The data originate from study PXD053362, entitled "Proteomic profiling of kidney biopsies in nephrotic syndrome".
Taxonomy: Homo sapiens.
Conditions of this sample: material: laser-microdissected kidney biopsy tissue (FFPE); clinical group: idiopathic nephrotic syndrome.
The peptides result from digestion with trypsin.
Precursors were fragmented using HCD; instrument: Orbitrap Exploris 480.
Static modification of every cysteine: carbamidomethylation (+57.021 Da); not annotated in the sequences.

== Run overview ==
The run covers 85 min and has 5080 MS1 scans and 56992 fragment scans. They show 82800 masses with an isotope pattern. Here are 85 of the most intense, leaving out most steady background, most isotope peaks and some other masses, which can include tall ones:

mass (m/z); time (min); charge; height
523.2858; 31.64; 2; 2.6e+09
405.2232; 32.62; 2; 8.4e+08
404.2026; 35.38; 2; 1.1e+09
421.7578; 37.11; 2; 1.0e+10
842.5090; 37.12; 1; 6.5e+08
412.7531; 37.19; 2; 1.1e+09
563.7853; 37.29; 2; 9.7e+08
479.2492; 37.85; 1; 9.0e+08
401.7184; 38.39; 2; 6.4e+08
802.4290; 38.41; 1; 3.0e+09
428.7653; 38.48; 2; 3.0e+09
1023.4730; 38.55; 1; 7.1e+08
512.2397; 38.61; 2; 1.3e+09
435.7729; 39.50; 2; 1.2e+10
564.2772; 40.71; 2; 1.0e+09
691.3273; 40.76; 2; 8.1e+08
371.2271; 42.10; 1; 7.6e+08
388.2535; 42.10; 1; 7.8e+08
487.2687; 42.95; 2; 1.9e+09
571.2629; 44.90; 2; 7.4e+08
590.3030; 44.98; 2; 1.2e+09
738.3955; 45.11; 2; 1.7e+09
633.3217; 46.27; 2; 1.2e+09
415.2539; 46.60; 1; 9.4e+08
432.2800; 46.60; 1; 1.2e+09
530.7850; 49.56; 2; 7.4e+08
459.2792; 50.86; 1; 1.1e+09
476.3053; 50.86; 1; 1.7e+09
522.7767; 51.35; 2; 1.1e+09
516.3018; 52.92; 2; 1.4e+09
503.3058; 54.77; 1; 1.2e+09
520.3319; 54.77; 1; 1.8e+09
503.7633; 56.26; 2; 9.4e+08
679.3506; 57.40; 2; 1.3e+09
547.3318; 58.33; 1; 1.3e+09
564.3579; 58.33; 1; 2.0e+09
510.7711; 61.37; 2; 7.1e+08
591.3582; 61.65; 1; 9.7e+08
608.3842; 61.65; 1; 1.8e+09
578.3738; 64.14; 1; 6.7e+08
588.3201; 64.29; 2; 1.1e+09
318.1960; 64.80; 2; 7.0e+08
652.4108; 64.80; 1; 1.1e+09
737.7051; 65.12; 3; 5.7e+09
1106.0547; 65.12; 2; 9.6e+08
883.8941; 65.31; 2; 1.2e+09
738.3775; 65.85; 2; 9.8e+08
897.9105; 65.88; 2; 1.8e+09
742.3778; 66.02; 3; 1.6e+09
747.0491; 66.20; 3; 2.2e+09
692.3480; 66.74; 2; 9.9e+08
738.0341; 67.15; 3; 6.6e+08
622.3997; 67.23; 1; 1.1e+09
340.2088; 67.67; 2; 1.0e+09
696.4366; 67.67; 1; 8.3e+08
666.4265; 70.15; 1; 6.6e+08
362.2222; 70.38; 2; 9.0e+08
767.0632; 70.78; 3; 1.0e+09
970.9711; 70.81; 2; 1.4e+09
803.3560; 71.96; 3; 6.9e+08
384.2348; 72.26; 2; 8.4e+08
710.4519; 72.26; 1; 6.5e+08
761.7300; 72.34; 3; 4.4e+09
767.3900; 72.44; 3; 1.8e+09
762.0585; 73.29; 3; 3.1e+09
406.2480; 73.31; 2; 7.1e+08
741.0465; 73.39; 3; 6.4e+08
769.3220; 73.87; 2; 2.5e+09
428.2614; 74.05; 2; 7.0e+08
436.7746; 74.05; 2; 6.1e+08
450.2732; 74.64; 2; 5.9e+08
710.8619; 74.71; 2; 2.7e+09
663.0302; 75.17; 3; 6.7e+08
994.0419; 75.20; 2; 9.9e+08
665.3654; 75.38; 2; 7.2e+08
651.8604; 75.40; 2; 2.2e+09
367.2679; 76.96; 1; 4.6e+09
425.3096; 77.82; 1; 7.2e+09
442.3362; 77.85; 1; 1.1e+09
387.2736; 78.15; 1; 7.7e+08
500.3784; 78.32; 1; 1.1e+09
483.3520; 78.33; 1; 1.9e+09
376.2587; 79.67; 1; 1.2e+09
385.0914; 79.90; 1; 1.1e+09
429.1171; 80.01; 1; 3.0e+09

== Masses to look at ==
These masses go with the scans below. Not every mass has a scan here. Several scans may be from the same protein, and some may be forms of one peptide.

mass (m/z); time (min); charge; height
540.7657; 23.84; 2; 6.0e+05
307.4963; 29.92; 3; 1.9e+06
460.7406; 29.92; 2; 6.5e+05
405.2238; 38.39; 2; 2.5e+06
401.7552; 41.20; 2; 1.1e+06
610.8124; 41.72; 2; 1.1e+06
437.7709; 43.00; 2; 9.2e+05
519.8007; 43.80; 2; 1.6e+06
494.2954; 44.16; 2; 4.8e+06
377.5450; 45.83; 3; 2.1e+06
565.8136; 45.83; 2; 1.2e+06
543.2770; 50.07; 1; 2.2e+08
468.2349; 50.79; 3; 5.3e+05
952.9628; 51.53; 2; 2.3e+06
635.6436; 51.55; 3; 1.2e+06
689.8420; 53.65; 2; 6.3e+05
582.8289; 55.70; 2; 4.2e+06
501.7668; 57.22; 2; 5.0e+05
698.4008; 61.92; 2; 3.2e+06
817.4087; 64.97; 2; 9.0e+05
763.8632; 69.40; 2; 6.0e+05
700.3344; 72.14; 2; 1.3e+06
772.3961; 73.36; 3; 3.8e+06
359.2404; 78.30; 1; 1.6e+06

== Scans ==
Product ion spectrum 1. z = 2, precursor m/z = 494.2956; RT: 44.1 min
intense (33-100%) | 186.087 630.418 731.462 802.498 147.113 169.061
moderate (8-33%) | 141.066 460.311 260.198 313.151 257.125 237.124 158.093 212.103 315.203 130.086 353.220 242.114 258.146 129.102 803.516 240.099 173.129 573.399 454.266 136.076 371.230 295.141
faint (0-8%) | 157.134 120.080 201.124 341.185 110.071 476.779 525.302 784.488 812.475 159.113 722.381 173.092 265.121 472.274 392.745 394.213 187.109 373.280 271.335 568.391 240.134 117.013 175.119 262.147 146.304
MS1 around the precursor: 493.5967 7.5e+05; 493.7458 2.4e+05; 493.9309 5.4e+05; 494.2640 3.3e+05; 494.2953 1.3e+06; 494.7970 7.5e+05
Assignment: ANATGISLIK (almost certain)
Fragment annotation: {"129.102": "y1-18", "130.086": "y1-17", "147.113": "y1", "158.093": "a2", "169.061": "b2-17", "173.092": "int(AT)", "173.129": "int(IS-28)", "186.087": "b2", "201.124": "int(IS)", "240.099": "b3-17", "240.134": "int(GIS-18)", "257.125": "b3", "258.146": "int(GIS)", "260.198": "y2", "371.230": "int(GISL)", "373.280": "y3", "392.745": "y8-18^2", "460.311": "y4", "573.399": "y5", "630.418": "y6", "731.462": "y7", "784.488": "y8-18", "802.498": "y8"}

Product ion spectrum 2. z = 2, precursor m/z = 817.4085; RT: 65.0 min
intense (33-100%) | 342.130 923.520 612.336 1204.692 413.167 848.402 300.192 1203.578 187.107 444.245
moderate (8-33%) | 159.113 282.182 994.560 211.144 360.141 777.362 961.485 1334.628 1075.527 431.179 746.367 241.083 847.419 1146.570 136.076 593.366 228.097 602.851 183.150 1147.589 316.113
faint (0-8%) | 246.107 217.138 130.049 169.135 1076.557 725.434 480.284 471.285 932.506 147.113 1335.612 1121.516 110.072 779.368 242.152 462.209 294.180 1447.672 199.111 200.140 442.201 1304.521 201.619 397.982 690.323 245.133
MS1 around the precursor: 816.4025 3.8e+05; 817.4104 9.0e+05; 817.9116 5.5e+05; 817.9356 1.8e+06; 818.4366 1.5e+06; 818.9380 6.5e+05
Assignment: SVLMGANIASEVADEK (almost certain)
Fragment annotation: {"147.113": "y1", "159.113": "a2", "187.107": "b2", "282.182": "b3-18", "300.192": "b3", "316.113": "int(ADE)", "777.362": "y7", "848.402": "y8", "961.485": "y9", "1075.527": "y10", "1146.570": "y11", "1203.578": "y12", "1334.628": "y13"}

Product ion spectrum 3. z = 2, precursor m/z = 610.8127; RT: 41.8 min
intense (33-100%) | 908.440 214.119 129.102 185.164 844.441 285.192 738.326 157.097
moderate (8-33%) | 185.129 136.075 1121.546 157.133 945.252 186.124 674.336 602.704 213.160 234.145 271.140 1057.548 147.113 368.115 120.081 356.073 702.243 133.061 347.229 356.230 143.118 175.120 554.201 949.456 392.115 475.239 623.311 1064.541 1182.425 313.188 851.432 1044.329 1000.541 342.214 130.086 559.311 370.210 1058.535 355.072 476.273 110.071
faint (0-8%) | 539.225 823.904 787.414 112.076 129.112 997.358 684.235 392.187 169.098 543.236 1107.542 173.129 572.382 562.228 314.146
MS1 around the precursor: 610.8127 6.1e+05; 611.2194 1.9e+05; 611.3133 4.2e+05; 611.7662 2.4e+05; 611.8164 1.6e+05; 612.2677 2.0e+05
Assignment: VGGVGIDM(+15.99)EISK (almost certain)
Fragment annotation: {"129.102": "a2", "130.086": "y1-17", "147.113": "y1", "157.097": "b2", "186.124": "a3", "214.119": "b3", "234.145": "y2", "271.140": "int(GGVG)", "285.192": "a4", "313.188": "b4", "342.214": "a5", "347.229": "y3", "370.210": "b5", "392.115": "int(DM(+15.99)E)", "476.273": "y4", "559.311": "y5-64", "623.311": "y5", "674.336": "y6-64", "738.326": "y6", "844.441": "y8-64", "851.432": "y7", "908.440": "y8", "1057.548": "y11-64", "1064.541": "y10", "1121.546": "y11"}

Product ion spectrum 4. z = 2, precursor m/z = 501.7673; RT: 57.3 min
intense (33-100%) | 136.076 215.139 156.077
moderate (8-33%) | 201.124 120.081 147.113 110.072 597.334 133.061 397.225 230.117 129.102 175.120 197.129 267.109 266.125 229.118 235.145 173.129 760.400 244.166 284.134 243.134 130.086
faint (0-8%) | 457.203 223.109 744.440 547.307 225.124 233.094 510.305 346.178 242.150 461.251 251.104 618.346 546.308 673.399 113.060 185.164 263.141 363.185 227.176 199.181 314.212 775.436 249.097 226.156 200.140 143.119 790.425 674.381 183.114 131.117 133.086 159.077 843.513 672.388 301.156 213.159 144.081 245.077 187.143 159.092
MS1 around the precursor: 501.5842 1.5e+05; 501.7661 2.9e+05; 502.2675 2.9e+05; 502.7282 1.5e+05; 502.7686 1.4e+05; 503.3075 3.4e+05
Assignment: ELYSILQH (almost certain)
Fragment annotation: {"110.072": "imm. H", "136.076": "imm. Y", "156.077": "y1", "173.129": "int(SI-28)", "183.114": "int(SI-18)", "199.181": "int(IL-28)", "201.124": "int(SI)", "215.139": "a2", "223.109": "int(YS-28)", "225.124": "b2-18", "227.176": "int(IL)", "233.094": "int(YS-18)", "242.150": "int(LQ)", "243.134": "b2", "251.104": "int(YS)", "266.125": "y2-18", "267.109": "y2-17", "284.134": "y2", "397.225": "y3", "510.305": "y4", "597.334": "y5", "760.400": "y6"}

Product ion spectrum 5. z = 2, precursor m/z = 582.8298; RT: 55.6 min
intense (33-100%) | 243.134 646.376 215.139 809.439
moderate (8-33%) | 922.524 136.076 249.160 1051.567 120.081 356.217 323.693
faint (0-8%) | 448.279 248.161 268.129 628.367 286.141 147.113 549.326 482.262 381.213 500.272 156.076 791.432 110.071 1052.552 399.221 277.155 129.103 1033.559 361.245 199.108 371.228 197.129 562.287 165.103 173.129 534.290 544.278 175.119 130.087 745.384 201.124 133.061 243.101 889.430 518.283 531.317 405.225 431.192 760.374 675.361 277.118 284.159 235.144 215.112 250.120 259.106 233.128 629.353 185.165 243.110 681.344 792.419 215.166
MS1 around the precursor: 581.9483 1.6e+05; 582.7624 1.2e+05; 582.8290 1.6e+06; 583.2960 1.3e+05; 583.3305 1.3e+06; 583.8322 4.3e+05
Assignment: IEIYPTSLTK (almost certain)
Fragment annotation: {"129.103": "y1-18", "130.087": "y1-17", "136.076": "imm. Y", "147.113": "y1", "173.129": "int(SL-28)", "199.108": "int(PT)", "201.124": "int(SL)", "215.139": "a2", "243.134": "b2", "248.161": "y2", "249.160": "int(IY-28)", "268.129": "int(PTS-18)", "277.155": "int(IY)", "286.141": "int(PTS)", "323.693": "y6^2", "356.217": "b3", "361.245": "y3", "399.221": "int(PTSL)", "405.225": "y7^2", "448.279": "y4", "500.272": "int(PTSLT)", "531.317": "y5-18", "549.326": "y5", "628.367": "y6-18", "629.353": "y6-17", "646.376": "y6", "791.432": "y7-18", "792.419": "y7-17", "809.439": "y7", "922.524": "y8", "1033.559": "y9-18", "1051.567": "y9"}

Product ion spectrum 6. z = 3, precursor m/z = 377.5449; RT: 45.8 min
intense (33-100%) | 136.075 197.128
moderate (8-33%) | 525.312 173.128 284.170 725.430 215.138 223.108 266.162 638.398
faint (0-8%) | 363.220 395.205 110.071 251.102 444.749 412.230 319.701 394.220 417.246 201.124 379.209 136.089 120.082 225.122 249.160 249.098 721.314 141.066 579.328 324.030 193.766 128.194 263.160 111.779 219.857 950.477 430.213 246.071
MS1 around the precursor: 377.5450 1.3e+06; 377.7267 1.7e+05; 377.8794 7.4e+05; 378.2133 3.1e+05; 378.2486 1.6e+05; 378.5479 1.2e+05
Compared with scan 4, the neutral mass is about 128.09 Da heavier. Shifted by that mass: that scan's y1 to 284.170 (y2 here), y2 to 412.230 (y3 here), y3 to 525.312 (y4 here), y4 to 638.398 (y5 here), y5 to 725.430 (y6 here).
Assignment: ELYSILQHK (almost certain)
Fragment annotation: {"110.071": "imm. H", "136.075": "imm. Y", "173.128": "int(SI-28)", "201.124": "int(SI)", "215.138": "a2", "223.108": "int(YS-28)", "225.122": "b2-18", "251.102": "int(YS)", "263.160": "y4^2", "266.162": "y2-18", "284.170": "y2", "319.701": "y5^2", "363.220": "y6^2", "379.209": "int(LQH)", "394.220": "y3-18", "395.205": "y3-17", "412.230": "y3", "444.749": "y7^2", "525.312": "y4", "638.398": "y5", "725.430": "y6"}

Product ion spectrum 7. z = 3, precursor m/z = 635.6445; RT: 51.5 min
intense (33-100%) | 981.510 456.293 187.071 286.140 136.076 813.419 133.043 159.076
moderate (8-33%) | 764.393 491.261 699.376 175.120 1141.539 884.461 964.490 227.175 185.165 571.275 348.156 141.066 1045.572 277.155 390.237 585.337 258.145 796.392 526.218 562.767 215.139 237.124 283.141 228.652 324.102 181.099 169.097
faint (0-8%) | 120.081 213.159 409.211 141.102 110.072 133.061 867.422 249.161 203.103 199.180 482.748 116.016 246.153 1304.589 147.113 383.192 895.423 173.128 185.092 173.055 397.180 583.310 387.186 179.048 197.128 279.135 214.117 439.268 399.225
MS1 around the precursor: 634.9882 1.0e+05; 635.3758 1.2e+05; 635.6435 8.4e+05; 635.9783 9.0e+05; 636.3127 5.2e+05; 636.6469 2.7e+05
Assignment: GEVITTYCPANNEPIAR (almost certain)
Fragment annotation: {"133.043": "imm. C(cam)", "136.076": "imm. Y", "141.102": "int(PA-28)", "159.076": "a2", "169.097": "int(PA)", "175.120": "y1", "185.092": "int(TT-18)", "185.165": "int(VI-28)", "187.071": "b2", "197.128": "int(IT-18)", "203.103": "int(TT)", "213.159": "int(VI)", "215.139": "int(IT)", "228.652": "y4^2", "246.153": "y2", "258.145": "a3", "283.141": "int(PAN)", "286.140": "b3", "324.102": "int(YC)", "397.180": "int(PANN)", "399.225": "b4", "439.268": "y4-17", "456.293": "y4", "482.748": "y9-17^2", "491.261": "y9^2", "562.767": "y10-17^2", "571.275": "y10^2", "583.310": "b6-18", "585.337": "y5", "699.376": "y6", "764.393": "b7", "796.392": "y7-17", "813.419": "y7", "867.422": "y8-17", "884.461": "y8", "964.490": "y9-17", "981.510": "y9", "1141.539": "y10", "1304.589": "y11"}

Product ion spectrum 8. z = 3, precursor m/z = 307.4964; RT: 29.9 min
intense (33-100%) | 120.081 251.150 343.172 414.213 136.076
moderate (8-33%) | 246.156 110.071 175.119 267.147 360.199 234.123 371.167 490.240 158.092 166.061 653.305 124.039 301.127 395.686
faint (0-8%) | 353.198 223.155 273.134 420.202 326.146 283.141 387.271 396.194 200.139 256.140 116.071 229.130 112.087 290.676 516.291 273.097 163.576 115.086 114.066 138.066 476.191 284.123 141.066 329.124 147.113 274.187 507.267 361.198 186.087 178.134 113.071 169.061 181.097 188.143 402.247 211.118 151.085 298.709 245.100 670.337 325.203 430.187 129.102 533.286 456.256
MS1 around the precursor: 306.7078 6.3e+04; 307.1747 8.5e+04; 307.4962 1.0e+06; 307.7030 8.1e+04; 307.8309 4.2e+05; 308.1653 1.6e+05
Assignment: LHYFNAR (almost certain)
Fragment annotation: {"110.071": "imm. H", "112.087": "imm. R-17", "120.081": "imm. F", "136.076": "imm. Y", "158.092": "y1-17", "175.119": "y1", "186.087": "int(NA)", "223.155": "a2", "229.130": "y2-17", "246.156": "y2", "251.150": "b2", "273.134": "int(HY-28)", "301.127": "int(HY)", "343.172": "y3-17", "360.199": "y3", "395.686": "y6-17^2", "414.213": "b3", "490.240": "y4-17", "507.267": "y4", "653.305": "y5-17"}

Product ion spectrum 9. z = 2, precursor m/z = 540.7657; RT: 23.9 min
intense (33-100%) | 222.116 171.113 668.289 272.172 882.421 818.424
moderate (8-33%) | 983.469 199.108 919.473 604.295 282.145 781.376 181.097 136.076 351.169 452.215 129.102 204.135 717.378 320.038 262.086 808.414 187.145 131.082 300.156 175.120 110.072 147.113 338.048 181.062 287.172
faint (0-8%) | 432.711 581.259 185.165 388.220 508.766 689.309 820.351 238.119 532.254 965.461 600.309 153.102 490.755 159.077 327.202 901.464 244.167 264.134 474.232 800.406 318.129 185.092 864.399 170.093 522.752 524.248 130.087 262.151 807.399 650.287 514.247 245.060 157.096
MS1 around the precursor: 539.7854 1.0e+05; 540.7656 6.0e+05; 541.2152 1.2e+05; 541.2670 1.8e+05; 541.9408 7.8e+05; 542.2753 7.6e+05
Assignment: PTTLSETM(+15.99)GK (almost certain)
Fragment annotation: {"129.102": "y1-18", "130.087": "y1-17", "147.113": "y1", "171.113": "a2", "181.097": "b2-18", "199.108": "b2", "204.135": "y2", "282.145": "b3-18", "287.172": "y3-64", "300.156": "b3", "318.129": "int(SET)", "351.169": "y3", "388.220": "y4-64", "432.711": "y8-18^2", "452.215": "y4", "508.766": "precursor-64^2", "532.254": "precursor-17^2", "581.259": "y5", "604.295": "y6-64", "650.287": "y6-18", "668.289": "y6", "717.378": "y7-64", "781.376": "y7", "818.424": "y8-64", "882.421": "y8", "919.473": "y9-64", "965.461": "y9-18", "983.469": "y9"}

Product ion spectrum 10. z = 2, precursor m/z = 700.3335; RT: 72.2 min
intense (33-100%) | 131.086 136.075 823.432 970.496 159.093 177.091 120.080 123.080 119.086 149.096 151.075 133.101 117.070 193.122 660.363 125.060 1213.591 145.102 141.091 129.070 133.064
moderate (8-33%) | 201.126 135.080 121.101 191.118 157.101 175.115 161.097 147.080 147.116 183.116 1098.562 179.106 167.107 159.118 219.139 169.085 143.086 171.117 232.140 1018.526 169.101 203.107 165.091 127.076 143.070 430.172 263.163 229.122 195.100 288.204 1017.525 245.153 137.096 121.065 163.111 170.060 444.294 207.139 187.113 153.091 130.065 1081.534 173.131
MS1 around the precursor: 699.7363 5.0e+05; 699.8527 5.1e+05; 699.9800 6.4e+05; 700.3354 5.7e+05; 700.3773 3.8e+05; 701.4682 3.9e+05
Assignment: WDQFYSEVLGR (almost certain)
Fragment annotation: {"120.080": "imm. F", "136.075": "imm. Y", "159.093": "imm. W", "232.140": "y2", "430.172": "b3", "444.294": "y4", "660.363": "y6", "823.432": "y7", "970.496": "y8", "1081.534": "y9-17", "1098.562": "y9", "1213.591": "y10"}

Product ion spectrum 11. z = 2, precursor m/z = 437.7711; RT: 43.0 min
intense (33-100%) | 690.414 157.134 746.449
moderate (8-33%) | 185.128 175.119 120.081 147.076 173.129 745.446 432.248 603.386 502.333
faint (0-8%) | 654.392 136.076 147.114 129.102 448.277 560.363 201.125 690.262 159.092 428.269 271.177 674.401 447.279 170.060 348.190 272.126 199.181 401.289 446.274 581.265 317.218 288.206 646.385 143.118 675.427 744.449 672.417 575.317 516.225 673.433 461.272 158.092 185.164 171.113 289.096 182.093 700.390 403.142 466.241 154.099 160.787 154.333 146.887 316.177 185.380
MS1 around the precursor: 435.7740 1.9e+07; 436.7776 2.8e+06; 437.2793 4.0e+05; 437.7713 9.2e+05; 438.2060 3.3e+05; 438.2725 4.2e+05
Assignment: AISTTLLR (almost certain)
Fragment annotation: {"157.134": "a2", "158.092": "y1-17", "173.129": "int(IS-28)", "175.119": "y1", "185.128": "b2", "201.125": "int(IS)", "271.177": "y2-17", "288.206": "y2", "401.289": "y3", "502.333": "y4", "603.386": "y5", "672.417": "y6-18", "690.414": "y6"}

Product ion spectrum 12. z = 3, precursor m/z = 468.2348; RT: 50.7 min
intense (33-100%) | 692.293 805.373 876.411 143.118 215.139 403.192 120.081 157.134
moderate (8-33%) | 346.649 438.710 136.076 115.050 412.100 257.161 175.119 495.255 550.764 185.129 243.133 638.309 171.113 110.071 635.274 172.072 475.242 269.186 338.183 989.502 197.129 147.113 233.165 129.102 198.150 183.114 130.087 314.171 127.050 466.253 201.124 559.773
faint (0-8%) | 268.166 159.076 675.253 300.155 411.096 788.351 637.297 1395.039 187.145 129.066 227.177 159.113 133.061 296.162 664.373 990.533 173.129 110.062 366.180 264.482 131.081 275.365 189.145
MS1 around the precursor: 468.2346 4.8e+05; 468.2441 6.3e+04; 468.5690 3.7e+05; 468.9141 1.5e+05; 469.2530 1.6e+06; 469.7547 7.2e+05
Assignment: GGGLELALGCHYR (almost certain)
Fragment annotation: {"110.071": "imm. H", "115.050": "b2", "136.076": "imm. Y", "143.118": "int(GL-28)", "157.134": "int(LA-28)", "171.113": "int(GL)", "172.072": "b3", "175.119": "y1", "185.129": "int(LA)", "215.139": "int(LE-28)", "243.133": "int(LE)", "296.162": "int(ELA-18)", "300.155": "int(GLE)", "314.171": "int(ELA)", "338.183": "y2", "346.649": "y5^2", "403.192": "y6^2", "438.710": "y7^2", "475.242": "y3", "495.255": "y8^2", "550.764": "y9-18^2", "559.773": "y9^2", "635.274": "y4", "692.293": "y5", "788.351": "y6-17", "805.373": "y6", "876.411": "y7", "989.502": "y8"}

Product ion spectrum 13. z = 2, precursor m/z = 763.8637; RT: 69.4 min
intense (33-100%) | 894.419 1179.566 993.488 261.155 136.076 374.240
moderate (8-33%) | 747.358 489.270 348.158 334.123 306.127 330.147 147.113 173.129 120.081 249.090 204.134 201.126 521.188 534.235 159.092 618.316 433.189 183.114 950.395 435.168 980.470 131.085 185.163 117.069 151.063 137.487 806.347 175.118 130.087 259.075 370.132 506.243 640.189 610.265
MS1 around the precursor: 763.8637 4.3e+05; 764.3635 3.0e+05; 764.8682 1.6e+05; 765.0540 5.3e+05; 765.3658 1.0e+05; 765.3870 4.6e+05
Assignment: VTM(+15.99)WVFEEDIGGK (almost certain)
Fragment annotation: {"120.081": "imm. F", "130.087": "y1-17", "147.113": "y1", "159.092": "imm. W", "173.129": "a2", "183.114": "b2-18", "201.126": "b2", "204.134": "y2", "249.090": "int(TM(+15.99))", "261.155": "y3", "306.127": "int(M(+15.99)W-28)", "330.147": "b3-18", "334.123": "int(M(+15.99)W)", "348.158": "b3", "374.240": "y4", "433.189": "int(M(+15.99)WV)", "435.168": "int(TM(+15.99)W)", "489.270": "y5", "506.243": "a4", "521.188": "int(FEED)", "534.235": "b4", "618.316": "y6", "747.358": "y7", "894.419": "y8", "993.488": "y9", "1179.566": "y10"}

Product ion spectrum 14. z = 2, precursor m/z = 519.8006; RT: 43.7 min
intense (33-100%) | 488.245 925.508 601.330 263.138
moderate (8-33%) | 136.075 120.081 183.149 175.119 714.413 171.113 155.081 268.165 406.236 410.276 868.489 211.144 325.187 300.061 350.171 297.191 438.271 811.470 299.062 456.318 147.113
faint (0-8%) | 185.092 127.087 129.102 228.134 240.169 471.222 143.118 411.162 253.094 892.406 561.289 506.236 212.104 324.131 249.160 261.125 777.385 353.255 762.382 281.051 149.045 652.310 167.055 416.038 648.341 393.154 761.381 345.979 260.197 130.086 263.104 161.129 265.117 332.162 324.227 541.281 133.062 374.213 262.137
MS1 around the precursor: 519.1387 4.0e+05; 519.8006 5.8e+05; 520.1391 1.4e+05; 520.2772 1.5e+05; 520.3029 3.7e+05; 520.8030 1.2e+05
Assignment: IGGPILPSER (almost certain)
Fragment annotation: {"127.087": "int(GP-28)", "143.118": "a2", "155.081": "int(GP)", "171.113": "b2", "175.119": "y1", "183.149": "int(PI-28)", "185.092": "int(PS)", "211.144": "int(PI)", "212.104": "int(GGP)", "228.134": "b3", "268.165": "int(GPI)", "297.191": "a4", "324.227": "int(PIL)", "325.187": "b4", "406.236": "y7^2", "410.276": "a5", "438.271": "b5", "471.222": "y4-17", "488.245": "y4", "601.330": "y5", "714.413": "y6", "811.470": "y7", "868.489": "y8", "925.508": "y9"}

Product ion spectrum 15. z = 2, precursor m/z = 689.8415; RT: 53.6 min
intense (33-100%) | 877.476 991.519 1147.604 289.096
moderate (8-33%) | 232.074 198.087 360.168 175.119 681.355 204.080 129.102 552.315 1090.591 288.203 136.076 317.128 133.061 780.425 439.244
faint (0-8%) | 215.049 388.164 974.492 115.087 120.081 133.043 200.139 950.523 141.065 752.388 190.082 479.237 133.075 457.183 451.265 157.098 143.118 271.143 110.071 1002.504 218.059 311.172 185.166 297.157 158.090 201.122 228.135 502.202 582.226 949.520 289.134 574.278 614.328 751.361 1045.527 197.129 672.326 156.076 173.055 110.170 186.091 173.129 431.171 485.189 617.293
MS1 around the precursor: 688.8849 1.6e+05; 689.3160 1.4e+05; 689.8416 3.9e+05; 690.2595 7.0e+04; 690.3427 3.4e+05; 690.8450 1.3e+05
Assignment: ACGVNPVETYIR (almost certain)
Fragment annotation: {"129.102": "int(GV-28)", "133.043": "imm. C(cam)", "136.076": "imm. Y", "157.098": "int(GV)", "158.090": "y1-17", "175.119": "y1", "197.129": "int(PV)", "204.080": "a2", "218.059": "int(CG)", "232.074": "b2", "288.203": "y2", "289.096": "b3", "311.172": "int(VNP)", "317.128": "int(CGV)", "360.168": "a4", "388.164": "b4", "431.171": "int(CGVN)", "439.244": "y7^2", "451.265": "y3", "502.202": "b5", "552.315": "y4", "681.355": "y5", "780.425": "y6", "877.476": "y7", "974.492": "y8-17", "991.519": "y8", "1090.591": "y9", "1147.604": "y10"}

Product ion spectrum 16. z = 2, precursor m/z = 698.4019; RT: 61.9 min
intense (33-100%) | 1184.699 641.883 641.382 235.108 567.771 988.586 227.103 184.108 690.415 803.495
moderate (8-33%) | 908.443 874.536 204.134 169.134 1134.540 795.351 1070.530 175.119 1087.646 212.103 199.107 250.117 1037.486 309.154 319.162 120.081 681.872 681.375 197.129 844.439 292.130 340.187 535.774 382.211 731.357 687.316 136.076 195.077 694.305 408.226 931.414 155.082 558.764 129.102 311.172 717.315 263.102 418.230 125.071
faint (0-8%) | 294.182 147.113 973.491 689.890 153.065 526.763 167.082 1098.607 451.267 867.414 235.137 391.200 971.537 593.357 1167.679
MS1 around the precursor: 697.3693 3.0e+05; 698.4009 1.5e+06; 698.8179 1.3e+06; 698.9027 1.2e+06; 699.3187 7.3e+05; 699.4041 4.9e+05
Assignment: NPPVNAISTTLLR (almost certain)
Fragment annotation: {"175.119": "y1", "184.108": "a2", "195.077": "b2-17", "212.103": "b2", "292.130": "b3-17", "294.182": "int(PPV)", "309.154": "b3", "311.172": "int(PVN)", "382.211": "int(PVNA)", "391.200": "b4-17", "408.226": "b4", "641.382": "y12^2", "641.883": "y12^2 isotope", "689.890": "precursor-17^2", "690.415": "y6", "803.495": "y7", "874.536": "y8", "988.586": "y9", "1087.646": "y10", "1167.679": "y11-17", "1184.699": "y11"}
Probably co-isolated: DFPELTM(+15.99)EVDGK, charge 2, m/z 698.82; its peaks: y1 147.113, y2 204.134, b2 263.102, y3 319.162, y4 418.230, y6 694.305, y7 795.351, y8 908.443, y9 1037.486, y10 1134.540

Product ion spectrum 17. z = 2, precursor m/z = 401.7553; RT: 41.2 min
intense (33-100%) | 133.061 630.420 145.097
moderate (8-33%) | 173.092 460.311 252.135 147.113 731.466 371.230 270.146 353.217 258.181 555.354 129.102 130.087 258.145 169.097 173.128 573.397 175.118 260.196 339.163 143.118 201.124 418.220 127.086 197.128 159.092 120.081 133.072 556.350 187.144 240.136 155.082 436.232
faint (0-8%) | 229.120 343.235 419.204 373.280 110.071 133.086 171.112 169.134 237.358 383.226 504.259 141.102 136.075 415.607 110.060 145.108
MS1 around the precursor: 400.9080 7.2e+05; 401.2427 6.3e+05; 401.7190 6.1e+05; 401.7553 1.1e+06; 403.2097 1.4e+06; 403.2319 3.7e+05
Compared with scan 1, the neutral mass is about 185.08 Da lighter. The peaks in common include that scan's y1, y2, y3, y4, y5, y6 and y7.
Assignment: ATGISLIK (almost certain)
Fragment annotation: {"129.102": "y1-18", "130.087": "y1-17", "145.097": "a2", "147.113": "y1", "155.082": "b2-18", "173.092": "b2", "240.136": "int(GIS-18)", "258.145": "int(GIS)", "260.196": "y2", "371.230": "int(GISL)", "373.280": "y3", "460.311": "y4", "573.397": "y5", "630.420": "y6", "731.466": "y7"}

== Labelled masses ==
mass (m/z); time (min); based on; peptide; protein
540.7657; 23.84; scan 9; PTTLSETM(+15.99)GK; UGT2B7
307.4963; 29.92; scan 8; LHYFNAR; GSTA1
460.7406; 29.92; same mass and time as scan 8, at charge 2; LHYFNAR; GSTA1
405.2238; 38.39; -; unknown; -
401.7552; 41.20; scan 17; ATGISLIK; GPD1
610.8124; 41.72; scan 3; VGGVGIDM(+15.99)EISK; DLD
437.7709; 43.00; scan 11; AISTTLLR; EHHADH
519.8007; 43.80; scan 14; IGGPILPSER; ALDH7A1
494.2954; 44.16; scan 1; ANATGISLIK; GPD1
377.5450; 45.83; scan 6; ELYSILQHK; GPD1
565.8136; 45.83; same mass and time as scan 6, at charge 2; ELYSILQHK; GPD1
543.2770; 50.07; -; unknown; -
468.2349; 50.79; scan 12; GGGLELALGCHYR; EHHADH
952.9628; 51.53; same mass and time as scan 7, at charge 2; GEVITTYCPANNEPIAR; ALDH7A1
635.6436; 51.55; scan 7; GEVITTYCPANNEPIAR; ALDH7A1
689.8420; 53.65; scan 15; ACGVNPVETYIR; CRYZ
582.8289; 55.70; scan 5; IEIYPTSLTK; UGT2B7
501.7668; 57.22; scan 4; ELYSILQH; GPD1
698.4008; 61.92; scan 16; NPPVNAISTTLLR; EHHADH
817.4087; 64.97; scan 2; SVLMGANIASEVADEK; GPD1
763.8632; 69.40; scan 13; VTM(+15.99)WVFEEDIGGK; GPD1
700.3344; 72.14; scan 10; WDQFYSEVLGR; UGT2B7 (or a close relative)
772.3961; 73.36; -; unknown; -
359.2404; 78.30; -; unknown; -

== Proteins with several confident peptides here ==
- Scans 1, 2, 4, 6, 13 and 17: 6 peptides of Glycerol-3-phosphate dehydrogenase [NAD(+)], cytoplasmic (GPD1, P21695). These scans cover residues 36-48, 111-120, 145-160 and 305-313 of its 349 residues.
- Scans 5, 9 and 10: 3 peptides of UDP-glucuronosyltransferase 2B7 (UGT2B7, P16662). These scans cover residues 74-83 and 232-252 of its 529 residues. 1 of the peptides could also come from a close relative.
- Scans 7 and 14: 2 peptides of Alpha-aminoadipic semialdehyde dehydrogenase (ALDH7A1, P49419). These scans cover residues 63-79 and 164-173 of its 539 residues.
- Scans 11, 12 and 16: 3 peptides of Peroxisomal bifunctional enzyme (EHHADH, Q08426). These scans cover residues 18-30 and 100-112 of its 723 residues.